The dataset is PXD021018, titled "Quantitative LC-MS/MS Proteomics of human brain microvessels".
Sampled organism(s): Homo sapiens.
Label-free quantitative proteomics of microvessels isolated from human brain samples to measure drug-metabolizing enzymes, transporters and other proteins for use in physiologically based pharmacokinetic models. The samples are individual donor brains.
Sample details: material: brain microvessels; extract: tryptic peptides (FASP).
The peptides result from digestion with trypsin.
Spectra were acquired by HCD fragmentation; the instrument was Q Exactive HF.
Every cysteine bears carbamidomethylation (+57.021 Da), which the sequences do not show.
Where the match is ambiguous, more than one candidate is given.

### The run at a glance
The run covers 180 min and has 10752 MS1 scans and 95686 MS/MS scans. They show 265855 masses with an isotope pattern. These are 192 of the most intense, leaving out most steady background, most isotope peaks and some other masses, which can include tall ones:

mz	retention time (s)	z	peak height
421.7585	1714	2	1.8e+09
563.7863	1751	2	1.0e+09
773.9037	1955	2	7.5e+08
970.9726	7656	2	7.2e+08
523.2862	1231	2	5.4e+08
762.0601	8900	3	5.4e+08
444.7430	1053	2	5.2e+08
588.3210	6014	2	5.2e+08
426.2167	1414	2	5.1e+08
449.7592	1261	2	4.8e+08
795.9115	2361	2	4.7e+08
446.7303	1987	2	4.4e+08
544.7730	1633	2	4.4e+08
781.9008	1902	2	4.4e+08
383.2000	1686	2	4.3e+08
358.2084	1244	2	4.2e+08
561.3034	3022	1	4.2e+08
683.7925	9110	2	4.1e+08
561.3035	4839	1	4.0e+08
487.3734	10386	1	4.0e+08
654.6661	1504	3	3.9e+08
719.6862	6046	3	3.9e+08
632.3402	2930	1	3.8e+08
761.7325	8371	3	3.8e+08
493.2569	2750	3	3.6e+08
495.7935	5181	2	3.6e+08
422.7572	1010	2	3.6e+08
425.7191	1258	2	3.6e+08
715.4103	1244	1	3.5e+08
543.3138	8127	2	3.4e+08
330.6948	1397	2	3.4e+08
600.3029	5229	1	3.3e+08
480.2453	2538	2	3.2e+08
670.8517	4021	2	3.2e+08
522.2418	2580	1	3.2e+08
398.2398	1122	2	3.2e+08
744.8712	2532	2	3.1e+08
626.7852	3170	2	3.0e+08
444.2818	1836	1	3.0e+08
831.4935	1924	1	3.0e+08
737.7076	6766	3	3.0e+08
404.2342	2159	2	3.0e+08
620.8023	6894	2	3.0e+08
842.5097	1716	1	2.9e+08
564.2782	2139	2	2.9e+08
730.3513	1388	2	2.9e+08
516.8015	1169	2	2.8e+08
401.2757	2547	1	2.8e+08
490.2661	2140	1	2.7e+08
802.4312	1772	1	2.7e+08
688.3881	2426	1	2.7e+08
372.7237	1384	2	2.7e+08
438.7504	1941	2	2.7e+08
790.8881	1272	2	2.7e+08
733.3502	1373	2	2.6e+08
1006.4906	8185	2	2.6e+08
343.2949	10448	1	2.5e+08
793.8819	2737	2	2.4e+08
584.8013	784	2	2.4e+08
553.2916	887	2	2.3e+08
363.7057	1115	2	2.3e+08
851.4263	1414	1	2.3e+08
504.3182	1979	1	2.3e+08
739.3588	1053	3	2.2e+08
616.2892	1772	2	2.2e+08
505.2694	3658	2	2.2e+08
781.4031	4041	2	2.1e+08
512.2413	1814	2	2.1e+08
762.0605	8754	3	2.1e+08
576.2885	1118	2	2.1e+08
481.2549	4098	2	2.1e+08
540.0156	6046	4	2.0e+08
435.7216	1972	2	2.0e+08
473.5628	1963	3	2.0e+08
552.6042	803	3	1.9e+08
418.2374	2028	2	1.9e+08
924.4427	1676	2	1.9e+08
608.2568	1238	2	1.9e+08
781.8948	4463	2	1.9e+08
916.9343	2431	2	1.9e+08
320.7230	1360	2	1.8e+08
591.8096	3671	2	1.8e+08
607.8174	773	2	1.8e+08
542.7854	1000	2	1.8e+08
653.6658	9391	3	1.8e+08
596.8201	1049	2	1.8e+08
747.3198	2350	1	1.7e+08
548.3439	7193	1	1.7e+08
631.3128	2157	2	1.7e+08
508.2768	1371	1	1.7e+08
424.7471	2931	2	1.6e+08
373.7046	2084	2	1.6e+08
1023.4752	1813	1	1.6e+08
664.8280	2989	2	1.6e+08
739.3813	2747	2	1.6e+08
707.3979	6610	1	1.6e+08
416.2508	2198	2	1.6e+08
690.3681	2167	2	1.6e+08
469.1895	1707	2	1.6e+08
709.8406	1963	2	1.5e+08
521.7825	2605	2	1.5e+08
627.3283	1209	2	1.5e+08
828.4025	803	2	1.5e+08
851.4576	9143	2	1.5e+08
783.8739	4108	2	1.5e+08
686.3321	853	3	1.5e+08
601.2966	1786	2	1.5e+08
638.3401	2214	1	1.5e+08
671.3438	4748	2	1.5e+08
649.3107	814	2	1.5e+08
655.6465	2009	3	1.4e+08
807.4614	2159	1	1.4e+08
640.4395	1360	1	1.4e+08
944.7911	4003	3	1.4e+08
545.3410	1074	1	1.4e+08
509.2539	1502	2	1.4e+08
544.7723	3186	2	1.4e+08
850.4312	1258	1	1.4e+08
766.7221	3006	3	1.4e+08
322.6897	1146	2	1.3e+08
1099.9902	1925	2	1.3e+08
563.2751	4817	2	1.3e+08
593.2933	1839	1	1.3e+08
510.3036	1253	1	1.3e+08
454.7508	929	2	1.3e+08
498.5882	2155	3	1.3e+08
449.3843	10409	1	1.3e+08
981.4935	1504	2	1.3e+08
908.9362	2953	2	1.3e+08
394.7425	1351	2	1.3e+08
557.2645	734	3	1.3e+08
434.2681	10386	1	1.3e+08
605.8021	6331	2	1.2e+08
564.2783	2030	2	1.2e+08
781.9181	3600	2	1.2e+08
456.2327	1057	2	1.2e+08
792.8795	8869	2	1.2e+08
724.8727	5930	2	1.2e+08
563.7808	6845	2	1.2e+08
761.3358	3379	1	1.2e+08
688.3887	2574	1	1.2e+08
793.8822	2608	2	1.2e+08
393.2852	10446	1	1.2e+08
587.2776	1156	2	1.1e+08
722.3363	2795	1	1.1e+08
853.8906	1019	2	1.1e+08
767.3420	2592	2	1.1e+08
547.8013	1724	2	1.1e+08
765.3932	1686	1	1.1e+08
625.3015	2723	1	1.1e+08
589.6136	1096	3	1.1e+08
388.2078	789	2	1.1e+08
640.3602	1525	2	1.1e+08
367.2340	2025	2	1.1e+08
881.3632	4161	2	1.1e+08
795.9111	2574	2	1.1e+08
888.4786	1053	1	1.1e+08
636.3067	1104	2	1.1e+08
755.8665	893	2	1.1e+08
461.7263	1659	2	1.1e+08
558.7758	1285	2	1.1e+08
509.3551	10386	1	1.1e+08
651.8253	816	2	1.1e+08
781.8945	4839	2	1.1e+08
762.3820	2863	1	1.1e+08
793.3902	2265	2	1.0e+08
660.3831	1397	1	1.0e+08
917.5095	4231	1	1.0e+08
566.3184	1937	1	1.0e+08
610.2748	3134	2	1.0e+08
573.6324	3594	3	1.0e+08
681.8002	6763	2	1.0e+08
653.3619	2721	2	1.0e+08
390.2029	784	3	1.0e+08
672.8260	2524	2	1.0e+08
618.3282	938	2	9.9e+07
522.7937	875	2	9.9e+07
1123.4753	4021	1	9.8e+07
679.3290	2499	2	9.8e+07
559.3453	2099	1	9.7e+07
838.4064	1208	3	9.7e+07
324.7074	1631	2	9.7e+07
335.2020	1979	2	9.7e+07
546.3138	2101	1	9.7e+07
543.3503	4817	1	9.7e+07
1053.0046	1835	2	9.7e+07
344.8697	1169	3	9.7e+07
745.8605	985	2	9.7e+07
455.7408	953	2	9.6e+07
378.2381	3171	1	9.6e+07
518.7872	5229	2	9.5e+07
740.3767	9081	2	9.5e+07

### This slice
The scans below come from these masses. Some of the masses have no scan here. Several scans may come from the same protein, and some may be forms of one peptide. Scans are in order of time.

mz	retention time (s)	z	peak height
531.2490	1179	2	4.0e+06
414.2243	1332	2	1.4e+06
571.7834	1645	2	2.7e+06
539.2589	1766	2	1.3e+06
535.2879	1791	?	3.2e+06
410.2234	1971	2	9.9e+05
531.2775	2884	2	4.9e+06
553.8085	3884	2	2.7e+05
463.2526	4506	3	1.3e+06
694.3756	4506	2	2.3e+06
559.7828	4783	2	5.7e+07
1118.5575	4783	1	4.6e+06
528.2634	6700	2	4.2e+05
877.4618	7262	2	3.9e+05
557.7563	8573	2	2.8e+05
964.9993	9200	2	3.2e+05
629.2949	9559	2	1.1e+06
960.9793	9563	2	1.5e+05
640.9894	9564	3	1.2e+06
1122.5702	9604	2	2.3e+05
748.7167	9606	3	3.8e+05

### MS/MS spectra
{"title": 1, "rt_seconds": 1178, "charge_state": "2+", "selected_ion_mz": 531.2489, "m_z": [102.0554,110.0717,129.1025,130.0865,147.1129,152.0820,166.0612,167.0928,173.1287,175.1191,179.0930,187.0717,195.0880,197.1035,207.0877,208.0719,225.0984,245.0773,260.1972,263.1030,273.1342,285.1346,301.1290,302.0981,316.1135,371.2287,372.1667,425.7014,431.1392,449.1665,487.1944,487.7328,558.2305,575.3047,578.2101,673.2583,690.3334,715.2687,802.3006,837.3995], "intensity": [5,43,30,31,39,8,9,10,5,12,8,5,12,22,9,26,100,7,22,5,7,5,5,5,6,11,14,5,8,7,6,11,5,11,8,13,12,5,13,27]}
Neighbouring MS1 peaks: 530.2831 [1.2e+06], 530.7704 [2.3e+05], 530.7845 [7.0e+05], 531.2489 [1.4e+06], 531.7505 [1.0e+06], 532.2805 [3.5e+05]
Identified fragments:
- 147.1129: y1
- 260.1972: y2
- 575.3047: y5
- 690.3334: y6
- 837.3995: y7
- 487.7328: y8++
- 225.0984: b2
- 372.1667: b3
- 487.1944: b4
- 558.2305: b5
- 673.2583: b6
- 802.3006: b7
- 129.1025: y1-H2O
- 130.0865: y1-NH3
- 371.2287: y3-H2O
- 207.0877: b2-H2O
- 197.1035: a2
- 187.0717: internal-DA
- 245.0773: internal-DE
- 263.1030: internal-FD
- 285.1346: internal-HF
- 302.0981: internal-DAD
- 316.1135: internal-ADE
- 431.1392: internal-DADE
- 449.1665: internal-FDAD
- 102.0554: immonium E
- 110.0717: immonium H
Ranked matches:
1. SHFDADEIK (secure, 99%)

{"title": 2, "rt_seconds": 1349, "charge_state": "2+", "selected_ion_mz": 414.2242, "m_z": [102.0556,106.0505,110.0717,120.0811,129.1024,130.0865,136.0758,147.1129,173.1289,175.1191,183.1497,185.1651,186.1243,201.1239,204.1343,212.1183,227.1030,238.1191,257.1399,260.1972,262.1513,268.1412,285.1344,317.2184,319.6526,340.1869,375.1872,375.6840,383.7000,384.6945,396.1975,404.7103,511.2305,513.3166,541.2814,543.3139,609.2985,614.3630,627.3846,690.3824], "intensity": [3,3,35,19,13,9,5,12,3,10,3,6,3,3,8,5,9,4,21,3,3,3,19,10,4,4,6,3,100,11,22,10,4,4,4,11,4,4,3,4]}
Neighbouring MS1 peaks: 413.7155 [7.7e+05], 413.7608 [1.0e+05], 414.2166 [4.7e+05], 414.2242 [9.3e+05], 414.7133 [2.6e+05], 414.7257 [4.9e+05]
Identified fragments:
- 147.1129: y1
- 204.1343: y2
- 317.2184: y3
- 543.3139: y5
- 690.3824: y6
- 285.1344: b2
- 511.2305: b4
- 129.1024: y1-H2O
- 130.0865: y1-NH3
- 186.1243: y2-H2O
- 257.1399: a2
- 340.1869: internal-PEL
- 102.0556: immonium E
- 110.0717: immonium H
- 120.0811: immonium F
Ranked matches:
1. HFPELGK (secure, 98%)

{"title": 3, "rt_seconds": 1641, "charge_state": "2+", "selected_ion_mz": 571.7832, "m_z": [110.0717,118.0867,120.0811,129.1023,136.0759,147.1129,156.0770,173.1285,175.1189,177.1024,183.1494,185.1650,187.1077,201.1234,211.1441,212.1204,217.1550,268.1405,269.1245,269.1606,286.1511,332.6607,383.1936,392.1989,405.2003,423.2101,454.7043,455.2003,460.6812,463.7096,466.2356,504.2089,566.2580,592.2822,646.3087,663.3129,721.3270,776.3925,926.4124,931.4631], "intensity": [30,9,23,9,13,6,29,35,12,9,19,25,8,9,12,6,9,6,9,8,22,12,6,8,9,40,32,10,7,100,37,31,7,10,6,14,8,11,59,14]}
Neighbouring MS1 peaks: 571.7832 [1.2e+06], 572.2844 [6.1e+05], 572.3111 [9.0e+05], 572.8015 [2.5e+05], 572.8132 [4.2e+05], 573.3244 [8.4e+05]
Identified fragments:
- 118.0867: y1
- 217.1550: y2
- 286.1511: b2
- 423.2101: b3
- 332.6607: b6++
- 926.4124: b8
- 463.7096: b8++
- 268.1405: b2-H2O
- 269.1245: b2-NH3
- 405.2003: b3-H2O
- 646.3087: b6-H2O
- 454.7043: b8-H2O++
- 455.2003: b8-NH3++
- 504.2089: internal-PGSFD
- 110.0717: immonium H
- 120.0811: immonium F
Ranked matches:
1. ERHPGSFDVV (secure, 99%)

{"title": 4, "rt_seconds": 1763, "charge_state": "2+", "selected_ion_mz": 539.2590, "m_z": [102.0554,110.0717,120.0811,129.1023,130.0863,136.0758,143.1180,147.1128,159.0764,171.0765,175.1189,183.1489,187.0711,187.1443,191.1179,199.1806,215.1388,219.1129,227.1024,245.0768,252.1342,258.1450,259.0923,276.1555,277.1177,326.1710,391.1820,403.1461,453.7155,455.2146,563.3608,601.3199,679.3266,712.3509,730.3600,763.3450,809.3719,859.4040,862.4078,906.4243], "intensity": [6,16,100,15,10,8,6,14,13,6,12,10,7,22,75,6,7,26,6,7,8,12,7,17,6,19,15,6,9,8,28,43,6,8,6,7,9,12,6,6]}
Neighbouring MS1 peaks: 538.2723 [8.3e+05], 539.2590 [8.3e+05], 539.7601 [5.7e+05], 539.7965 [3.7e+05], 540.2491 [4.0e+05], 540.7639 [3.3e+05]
Identified fragments:
- 147.1128: y1
- 276.1555: y2
- 391.1820: y3
- 601.3199: y5
- 730.3600: y6
- 859.4040: y7
- 219.1129: b2
- 129.1023: y1-H2O
- 130.0863: y1-NH3
- 258.1450: y2-H2O
- 712.3509: y6-H2O
- 191.1179: a2
- 227.1024: internal-EP
- 245.0768: internal-DE
- 259.0923: internal-EE
- 277.1177: internal-FE
- 326.1710: internal-PID
- 455.2146: internal-EPID
- 102.0554: immonium E
- 120.0811: immonium F
Ranked matches:
1. AFEEPIDEK (secure, 99%)

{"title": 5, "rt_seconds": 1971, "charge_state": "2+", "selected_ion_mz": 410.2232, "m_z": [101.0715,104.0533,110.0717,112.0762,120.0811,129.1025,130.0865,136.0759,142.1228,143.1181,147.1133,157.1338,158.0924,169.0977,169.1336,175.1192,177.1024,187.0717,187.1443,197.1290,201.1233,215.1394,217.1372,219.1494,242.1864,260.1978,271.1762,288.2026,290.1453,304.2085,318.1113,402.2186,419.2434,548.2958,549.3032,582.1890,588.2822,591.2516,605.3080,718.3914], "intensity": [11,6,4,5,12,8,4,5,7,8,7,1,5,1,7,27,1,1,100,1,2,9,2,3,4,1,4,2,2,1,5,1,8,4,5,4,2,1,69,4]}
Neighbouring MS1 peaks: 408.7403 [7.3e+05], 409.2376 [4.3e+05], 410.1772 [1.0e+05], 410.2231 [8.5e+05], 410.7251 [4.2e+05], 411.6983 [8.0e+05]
Identified fragments:
- 175.1192: y1
- 288.2026: y2
- 419.2434: y3
- 605.3080: y5
- 718.3914: y6
- 215.1394: b2
- 158.0924: y1-NH3
- 271.1762: y2-NH3
- 402.2186: y3-NH3
- 588.2822: y5-NH3
- 197.1290: b2-H2O
- 187.1443: a2
- 187.0717: internal-GE
- 318.1113: internal-GEM
- 104.0533: immonium M
Ranked matches:
1. TIGEMLR (secure, 98%)

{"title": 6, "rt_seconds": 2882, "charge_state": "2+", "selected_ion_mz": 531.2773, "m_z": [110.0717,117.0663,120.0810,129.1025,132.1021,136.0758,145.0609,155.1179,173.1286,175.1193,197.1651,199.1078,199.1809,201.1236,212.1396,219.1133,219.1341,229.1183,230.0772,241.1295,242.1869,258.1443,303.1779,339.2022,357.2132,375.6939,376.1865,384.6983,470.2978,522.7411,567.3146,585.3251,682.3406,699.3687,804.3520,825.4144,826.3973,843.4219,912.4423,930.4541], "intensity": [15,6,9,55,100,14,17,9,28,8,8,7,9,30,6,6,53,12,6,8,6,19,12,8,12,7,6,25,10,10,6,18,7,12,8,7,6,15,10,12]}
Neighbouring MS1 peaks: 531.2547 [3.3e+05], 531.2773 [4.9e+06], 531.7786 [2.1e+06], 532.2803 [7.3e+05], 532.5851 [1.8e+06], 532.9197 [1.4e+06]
Identified fragments:
- 132.1021: y1
- 219.1341: y2
- 242.1869: b2
- 357.2132: b3
- 470.2978: b4
- 585.3251: b5
- 699.3687: b6
- 843.4219: b8
- 930.4541: b9
- 201.1236: y2-H2O
- 258.1443: y3-H2O
- 339.2022: b3-H2O
- 567.3146: b5-H2O
- 682.3406: b6-NH3
- 384.6983: b7-H2O++
- 825.4144: b8-H2O
- 826.3973: b8-NH3
- 912.4423: b9-H2O
- 117.0663: internal-SG-CO
- 145.0609: internal-SG
- 229.1183: internal-LD
- 230.0772: internal-DN
Ranked matches:
1. KLDLDNSGSL (secure, 99%)

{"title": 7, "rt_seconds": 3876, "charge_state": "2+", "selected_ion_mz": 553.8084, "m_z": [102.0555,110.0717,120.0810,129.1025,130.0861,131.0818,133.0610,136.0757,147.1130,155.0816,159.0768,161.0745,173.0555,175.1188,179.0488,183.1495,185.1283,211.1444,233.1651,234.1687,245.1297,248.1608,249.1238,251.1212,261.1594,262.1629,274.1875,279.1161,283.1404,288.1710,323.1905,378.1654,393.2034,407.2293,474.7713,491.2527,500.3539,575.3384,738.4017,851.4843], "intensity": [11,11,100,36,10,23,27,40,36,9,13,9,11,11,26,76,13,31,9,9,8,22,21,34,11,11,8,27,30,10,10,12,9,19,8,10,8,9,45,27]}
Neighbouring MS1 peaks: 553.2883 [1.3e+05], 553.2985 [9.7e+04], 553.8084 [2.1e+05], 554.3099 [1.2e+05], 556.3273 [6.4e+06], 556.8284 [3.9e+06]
Identified fragments:
- 147.1130: y1
- 248.1608: y2
- 575.3384: y5
- 288.1710: y5++
- 738.4017: y6
- 851.4843: y7
- 474.7713: y8++
- 159.0768: b2
- 129.1025: y1-H2O
- 130.0861: y1-NH3
- 131.0818: a2
- 378.1654: internal-YVD
- 491.2527: internal-LYVD
- 136.0757: immonium Y
Ranked matches:
1. SAPLYVDITK (secure, 99%)

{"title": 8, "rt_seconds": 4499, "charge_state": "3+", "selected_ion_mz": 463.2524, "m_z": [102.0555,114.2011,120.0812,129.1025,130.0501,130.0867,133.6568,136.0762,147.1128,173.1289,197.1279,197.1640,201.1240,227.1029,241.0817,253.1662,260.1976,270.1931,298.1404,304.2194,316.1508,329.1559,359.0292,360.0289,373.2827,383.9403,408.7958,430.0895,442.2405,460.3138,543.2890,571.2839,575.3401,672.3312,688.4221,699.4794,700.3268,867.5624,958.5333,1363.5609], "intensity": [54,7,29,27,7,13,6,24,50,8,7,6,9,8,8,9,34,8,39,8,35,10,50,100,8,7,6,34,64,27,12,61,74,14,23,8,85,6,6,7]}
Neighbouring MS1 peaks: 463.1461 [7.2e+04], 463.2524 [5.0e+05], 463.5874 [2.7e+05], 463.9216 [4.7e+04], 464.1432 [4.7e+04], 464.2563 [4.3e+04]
Identified fragments:
- 147.1128: y1
- 260.1976: y2
- 373.2827: y3
- 460.3138: y4
- 575.3401: y5
- 688.4221: y6
- 270.1931: b2
- 442.2405: b4
- 571.2839: b5
- 700.3268: b6
- 129.1025: y1-H2O
- 130.0867: y1-NH3
- 253.1662: b2-NH3
- 543.2890: a5
- 672.3312: a6
- 173.1289: internal-SL-CO
- 201.1240: internal-SL
- 298.1404: internal-LDS-H2O
- 316.1508: internal-LDS
- 329.1559: internal-RGD
- 102.0555: immonium E
Ranked matches:
1. IRGDEELDSLIK (secure, 99%)

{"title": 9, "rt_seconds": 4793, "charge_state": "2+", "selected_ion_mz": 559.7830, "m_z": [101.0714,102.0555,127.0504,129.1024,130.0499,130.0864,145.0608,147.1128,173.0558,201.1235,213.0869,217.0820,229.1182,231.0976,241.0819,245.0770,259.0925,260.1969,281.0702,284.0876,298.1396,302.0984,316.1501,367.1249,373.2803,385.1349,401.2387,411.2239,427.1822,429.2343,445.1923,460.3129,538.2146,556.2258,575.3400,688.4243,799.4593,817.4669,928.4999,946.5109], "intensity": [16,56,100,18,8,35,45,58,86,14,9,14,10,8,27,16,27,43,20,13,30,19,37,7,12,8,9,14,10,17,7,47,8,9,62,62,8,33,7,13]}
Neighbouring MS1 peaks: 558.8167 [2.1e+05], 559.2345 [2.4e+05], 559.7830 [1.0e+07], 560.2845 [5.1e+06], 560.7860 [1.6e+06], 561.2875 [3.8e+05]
Compared with scan 8, this peptide measures about 269.18 Da lighter. Shared peaks include scan 8's y1, y2, y3, y4, y5 and y6. Shifted by that mass: scan 8's b4 to 173.0558 (b2 here), b5 to 302.0984 (b3 here).
Identified fragments:
- 147.1128: y1
- 260.1969: y2
- 373.2803: y3
- 460.3129: y4
- 575.3400: y5
- 688.4243: y6
- 817.4669: y7
- 946.5109: y8
- 173.0558: b2
- 302.0984: b3
- 129.1024: y1-H2O
- 130.0864: y1-NH3
- 799.4593: y7-H2O
- 928.4999: y8-H2O
- 284.0876: b3-H2O
- 145.0608: a2
- 201.1235: internal-SL
- 217.0820: internal-DE-CO
- 229.1182: internal-LD
- 231.0976: internal-EE-CO
- 241.0819: internal-EE-H2O
- 245.0770: internal-DE
- 259.0925: internal-EE
- 298.1396: internal-LDS-H2O
- 316.1501: internal-LDS
- 429.2343: internal-LDSL
- 445.1923: internal-ELDS
- 102.0555: immonium E
Ranked matches:
1. GDEELDSLIK (secure, 99%)

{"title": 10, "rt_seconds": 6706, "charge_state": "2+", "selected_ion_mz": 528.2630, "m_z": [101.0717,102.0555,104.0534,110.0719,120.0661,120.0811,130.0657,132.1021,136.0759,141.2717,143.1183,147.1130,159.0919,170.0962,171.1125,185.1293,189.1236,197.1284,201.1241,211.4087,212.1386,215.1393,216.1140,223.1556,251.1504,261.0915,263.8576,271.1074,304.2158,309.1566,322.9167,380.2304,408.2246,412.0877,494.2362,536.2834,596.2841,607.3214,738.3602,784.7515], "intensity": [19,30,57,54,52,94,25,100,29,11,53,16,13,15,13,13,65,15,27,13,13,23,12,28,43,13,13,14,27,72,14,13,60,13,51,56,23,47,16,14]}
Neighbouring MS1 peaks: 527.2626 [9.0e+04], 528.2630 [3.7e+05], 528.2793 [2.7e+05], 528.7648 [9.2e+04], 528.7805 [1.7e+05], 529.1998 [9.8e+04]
Identified fragments:
- 132.1021: y1
- 189.1236: y2
- 251.1504: b2
- 494.2362: b4
- 607.3214: b5
- 738.3602: b6
- 171.1125: y2-H2O
- 223.1556: a2
- 101.0717: immonium Q
- 102.0555: immonium E
- 104.0534: immonium M
- 110.0719: immonium H
Ranked matches:
1. HLQDLMEGL (secure, 99%)

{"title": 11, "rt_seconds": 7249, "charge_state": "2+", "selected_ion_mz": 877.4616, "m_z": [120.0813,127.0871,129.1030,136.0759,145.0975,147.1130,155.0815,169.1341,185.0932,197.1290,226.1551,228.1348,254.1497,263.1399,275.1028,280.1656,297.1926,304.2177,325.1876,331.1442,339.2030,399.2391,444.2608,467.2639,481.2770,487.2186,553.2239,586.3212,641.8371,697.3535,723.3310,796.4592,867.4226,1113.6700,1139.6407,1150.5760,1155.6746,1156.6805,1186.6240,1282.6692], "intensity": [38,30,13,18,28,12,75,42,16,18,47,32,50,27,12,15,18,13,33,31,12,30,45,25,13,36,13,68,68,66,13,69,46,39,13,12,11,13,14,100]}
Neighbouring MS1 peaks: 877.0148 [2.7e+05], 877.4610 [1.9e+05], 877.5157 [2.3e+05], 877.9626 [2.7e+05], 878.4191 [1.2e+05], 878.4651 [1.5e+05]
Identified fragments:
- 147.1130: y1
- 586.3212: y5
- 796.4592: y7
- 1282.6692: y11
- 641.8371: y11++
- 155.0815: b2
- 254.1497: b3
- 129.1030: y1-H2O
- 127.0871: a2
- 226.1551: a3
- 169.1341: internal-PV-CO
- 197.1290: internal-PV
- 487.2186: internal-PPYE
- 697.3535: internal-PPYEPL
- 120.0813: immonium F
- 136.0759: immonium Y
Ranked matches:
1. GPVFAPPYEPLPENVK (probable, 90%)

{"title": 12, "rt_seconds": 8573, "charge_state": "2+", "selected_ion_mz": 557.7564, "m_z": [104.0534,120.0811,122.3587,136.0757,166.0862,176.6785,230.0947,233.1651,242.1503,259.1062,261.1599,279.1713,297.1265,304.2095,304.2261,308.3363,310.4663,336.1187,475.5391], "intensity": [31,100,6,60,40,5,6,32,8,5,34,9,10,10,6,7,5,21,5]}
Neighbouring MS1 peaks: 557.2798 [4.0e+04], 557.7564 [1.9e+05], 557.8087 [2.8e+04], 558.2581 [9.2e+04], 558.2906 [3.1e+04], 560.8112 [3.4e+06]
Identified fragments:
- 166.0862: y1
- 279.1713: y2
- 336.1187: b3
- 261.1599: y2-H2O
- 259.1062: internal-SNG
- 120.0811: immonium F
- 136.0757: immonium Y
Ranked matches:
1. DGYISNGELF (favoured, 65%)

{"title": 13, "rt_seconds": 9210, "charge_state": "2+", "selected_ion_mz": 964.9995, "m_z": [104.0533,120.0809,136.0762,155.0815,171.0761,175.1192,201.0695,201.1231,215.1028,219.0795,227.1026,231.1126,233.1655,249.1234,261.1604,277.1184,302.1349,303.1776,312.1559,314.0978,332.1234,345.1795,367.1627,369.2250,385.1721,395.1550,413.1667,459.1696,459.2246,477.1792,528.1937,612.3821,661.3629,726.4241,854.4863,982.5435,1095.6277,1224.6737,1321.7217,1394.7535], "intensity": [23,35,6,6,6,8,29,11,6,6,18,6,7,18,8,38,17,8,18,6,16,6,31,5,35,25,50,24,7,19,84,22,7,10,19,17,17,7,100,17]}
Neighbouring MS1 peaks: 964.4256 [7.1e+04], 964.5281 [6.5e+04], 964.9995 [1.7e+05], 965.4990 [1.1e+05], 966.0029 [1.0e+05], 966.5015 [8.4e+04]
Identified fragments:
- 175.1192: y1
- 303.1776: y2
- 612.3821: y5
- 726.4241: y6
- 854.4863: y7
- 982.5435: y8
- 1095.6277: y9
- 1224.6737: y10
- 1321.7217: y11
- 661.3629: y11++
- 277.1184: b2
- 477.1792: b4-H2O
- 249.1234: a2
- 201.0695: internal-MS-H2O
- 201.1231: internal-SL
- 219.0795: internal-MS
- 227.1026: internal-PE
- 104.0533: immonium M
- 120.0809: immonium F
Ranked matches:
1. EFMSLPELQQNPLVQR (secure, 99%)

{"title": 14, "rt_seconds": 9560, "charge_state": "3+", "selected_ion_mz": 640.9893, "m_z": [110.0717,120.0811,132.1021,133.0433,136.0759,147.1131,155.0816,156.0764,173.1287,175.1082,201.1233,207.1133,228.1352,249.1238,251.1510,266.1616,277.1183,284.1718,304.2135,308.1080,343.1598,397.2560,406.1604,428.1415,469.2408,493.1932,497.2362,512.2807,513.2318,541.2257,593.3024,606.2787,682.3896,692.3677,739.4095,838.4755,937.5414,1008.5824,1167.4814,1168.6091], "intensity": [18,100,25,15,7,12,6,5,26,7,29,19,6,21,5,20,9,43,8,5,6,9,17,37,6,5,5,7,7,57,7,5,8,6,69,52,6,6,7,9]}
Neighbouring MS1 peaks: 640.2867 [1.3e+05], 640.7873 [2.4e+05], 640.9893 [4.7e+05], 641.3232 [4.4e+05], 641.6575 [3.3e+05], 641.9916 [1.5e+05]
Identified fragments:
- 147.1131: y1
- 284.1718: y2
- 397.2560: y3
- 512.2807: y4
- 682.3896: y6
- 739.4095: y7
- 838.4755: y8
- 937.5414: y9
- 1008.5824: y10
- 1168.6091: y11
- 201.1233: b2
- 606.2787: b5
- 266.1616: y2-H2O
- 173.1287: a2
- 228.1352: internal-GGL
- 249.1238: internal-FE-CO
- 251.1510: internal-IH
- 277.1183: internal-FE
- 308.1080: internal-FC
- 343.1598: internal-GGLD
- 406.1604: internal-FEE
- 493.1932: internal-SFEE
- 110.0717: immonium H
- 120.0811: immonium F
- 133.0433: immonium C(cam)
Ranked matches:
1. ISFEEFCAVVGGLDIHK (secure, 99%)

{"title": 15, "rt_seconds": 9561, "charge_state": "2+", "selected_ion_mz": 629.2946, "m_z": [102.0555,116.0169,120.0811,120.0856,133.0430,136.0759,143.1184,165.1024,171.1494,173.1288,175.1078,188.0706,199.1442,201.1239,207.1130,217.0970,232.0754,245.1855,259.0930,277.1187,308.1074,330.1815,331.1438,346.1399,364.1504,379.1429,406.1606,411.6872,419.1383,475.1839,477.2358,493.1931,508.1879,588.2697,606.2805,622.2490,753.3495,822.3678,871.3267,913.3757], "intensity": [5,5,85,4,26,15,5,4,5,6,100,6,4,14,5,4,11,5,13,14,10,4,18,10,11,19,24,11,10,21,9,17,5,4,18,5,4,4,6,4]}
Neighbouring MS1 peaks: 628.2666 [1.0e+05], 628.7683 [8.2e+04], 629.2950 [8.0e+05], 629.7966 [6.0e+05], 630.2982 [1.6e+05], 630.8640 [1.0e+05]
Against scan 14, the neutral mass is about 663.37 Da lighter. Recurring here: scan 14's b2 and b5. Moved by the same mass: that scan's y8 to 175.1078 (y2 here).
Identified fragments:
- 175.1078: y2
- 201.1239: b2
- 477.2358: b4
- 606.2805: b5
- 753.3495: b6
- 913.3757: b7
- 330.1815: b3-H2O
- 588.2697: b5-H2O
- 173.1288: a2
- 171.1494: internal-VV-CO
- 199.1442: internal-VV
- 232.0754: internal-CA
- 259.0930: internal-EE
- 277.1187: internal-FE
- 308.1074: internal-FC
- 331.1438: internal-CAV
- 346.1399: internal-SFE-H2O
- 364.1504: internal-SFE
- 379.1429: internal-FCA
- 406.1606: internal-FEE
- 493.1931: internal-SFEE
- 508.1879: internal-EFCA
- 102.0555: immonium E
- 120.0811: immonium F
- 133.0430: immonium C(cam)
Ranked matches:
1. ISFEEFCAVVG (secure, 99%)

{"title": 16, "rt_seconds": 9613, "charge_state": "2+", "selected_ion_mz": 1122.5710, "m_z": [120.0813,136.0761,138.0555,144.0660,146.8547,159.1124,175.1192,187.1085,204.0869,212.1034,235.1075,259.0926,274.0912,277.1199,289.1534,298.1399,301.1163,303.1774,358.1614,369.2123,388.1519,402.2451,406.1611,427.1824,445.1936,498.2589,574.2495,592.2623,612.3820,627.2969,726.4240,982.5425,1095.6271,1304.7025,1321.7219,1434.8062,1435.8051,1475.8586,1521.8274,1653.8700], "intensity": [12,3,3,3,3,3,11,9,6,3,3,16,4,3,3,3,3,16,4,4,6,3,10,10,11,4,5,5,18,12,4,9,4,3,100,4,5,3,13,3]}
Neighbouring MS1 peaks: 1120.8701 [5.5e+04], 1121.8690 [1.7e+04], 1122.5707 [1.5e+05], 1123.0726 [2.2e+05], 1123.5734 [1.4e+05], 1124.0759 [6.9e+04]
Compared with scan 13, this peptide measures about 315.14 Da heavier. The peaks in common include scan 13's y1, y2, y5, y6, y8, y9 and y11. Shifted by that mass: scan 13's b2 to 592.2623 (b5 here).
Identified fragments:
- 175.1192: y1
- 303.1774: y2
- 402.2451: y3
- 612.3820: y5
- 726.4240: y6
- 982.5425: y8
- 1095.6271: y9
- 1321.7219: y11
- 1434.8062: y12
- 1521.8274: y13
- 187.1085: b2
- 445.1936: b4
- 592.2623: b5
- 1304.7025: y11-NH3
- 298.1399: b3-H2O
- 427.1824: b4-H2O
- 574.2495: b5-H2O
- 159.1124: a2
- 212.1034: internal-NP
- 259.0926: internal-EE
- 277.1199: internal-EF
- 358.1614: internal-VEE
- 388.1519: internal-EEF-H2O
- 406.1611: internal-EEF
- 120.0813: immonium F
- 1435.8051: y12 13C
Ranked matches:
1. SVEEFMSLPELQQNPLVQR (secure, 99%)

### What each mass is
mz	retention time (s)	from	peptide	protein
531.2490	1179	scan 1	SHFDADEIK	PPP3R1
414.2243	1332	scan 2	HFPELGK	NOP58
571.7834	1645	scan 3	ERHPGSFDVV	RPS4X (or a close relative)
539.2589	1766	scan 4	AFEEPIDEK	HTATSF1
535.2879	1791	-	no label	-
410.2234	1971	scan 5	TIGEMLR	PRPF38B
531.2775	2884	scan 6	KLDLDNSGSL	PPP3R1
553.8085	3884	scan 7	SAPLYVDITK	POLR2B
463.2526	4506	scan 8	IRGDEELDSLIK	H2AZ1 (or a close relative)
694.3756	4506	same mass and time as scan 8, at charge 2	IRGDEELDSLIK	H2AZ1 (or a close relative)
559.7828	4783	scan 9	GDEELDSLIK	H2AZ1 (or a close relative)
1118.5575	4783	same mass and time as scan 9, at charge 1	GDEELDSLIK	H2AZ1 (or a close relative)
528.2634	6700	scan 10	HLQDLMEGL	TOP1
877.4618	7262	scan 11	GPVFAPPYEPLPENVK	TOP1
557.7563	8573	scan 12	DGYISNGELF (uncertain)	PPP3R1 (or a close relative), if the peptide is right
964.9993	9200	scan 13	EFMSLPELQQNPLVQR	PPP3R1
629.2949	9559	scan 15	ISFEEFCAVVG	PPP3R1
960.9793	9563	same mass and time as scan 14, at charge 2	ISFEEFCAVVGGLDIHK	PPP3R1
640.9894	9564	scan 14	ISFEEFCAVVGGLDIHK	PPP3R1
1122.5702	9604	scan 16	SVEEFMSLPELQQNPLVQR	PPP3R1
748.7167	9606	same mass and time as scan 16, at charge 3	SVEEFMSLPELQQNPLVQR	PPP3R1

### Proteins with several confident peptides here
- Scans 1, 6, 13, 14, 15 and 16: 6 peptides of Calcineurin subunit B type 1 (PPP3R1, P63098). These scans cover residues 13-21, 29-57 and 148-164 of its 170 residues. Scan 12 may belong here too.
- Scans 8 and 9: 2 peptides of Histone H2A.Z (H2AZ1, P0C0S5). These scans cover residues 91-102 of its 128 residues. Each could also come from a close relative.
- Scans 10 and 11: 2 peptides of DNA topoisomerase 1 (TOP1, P11387). These scans cover residues 224-239 and 576-584 of its 765 residues.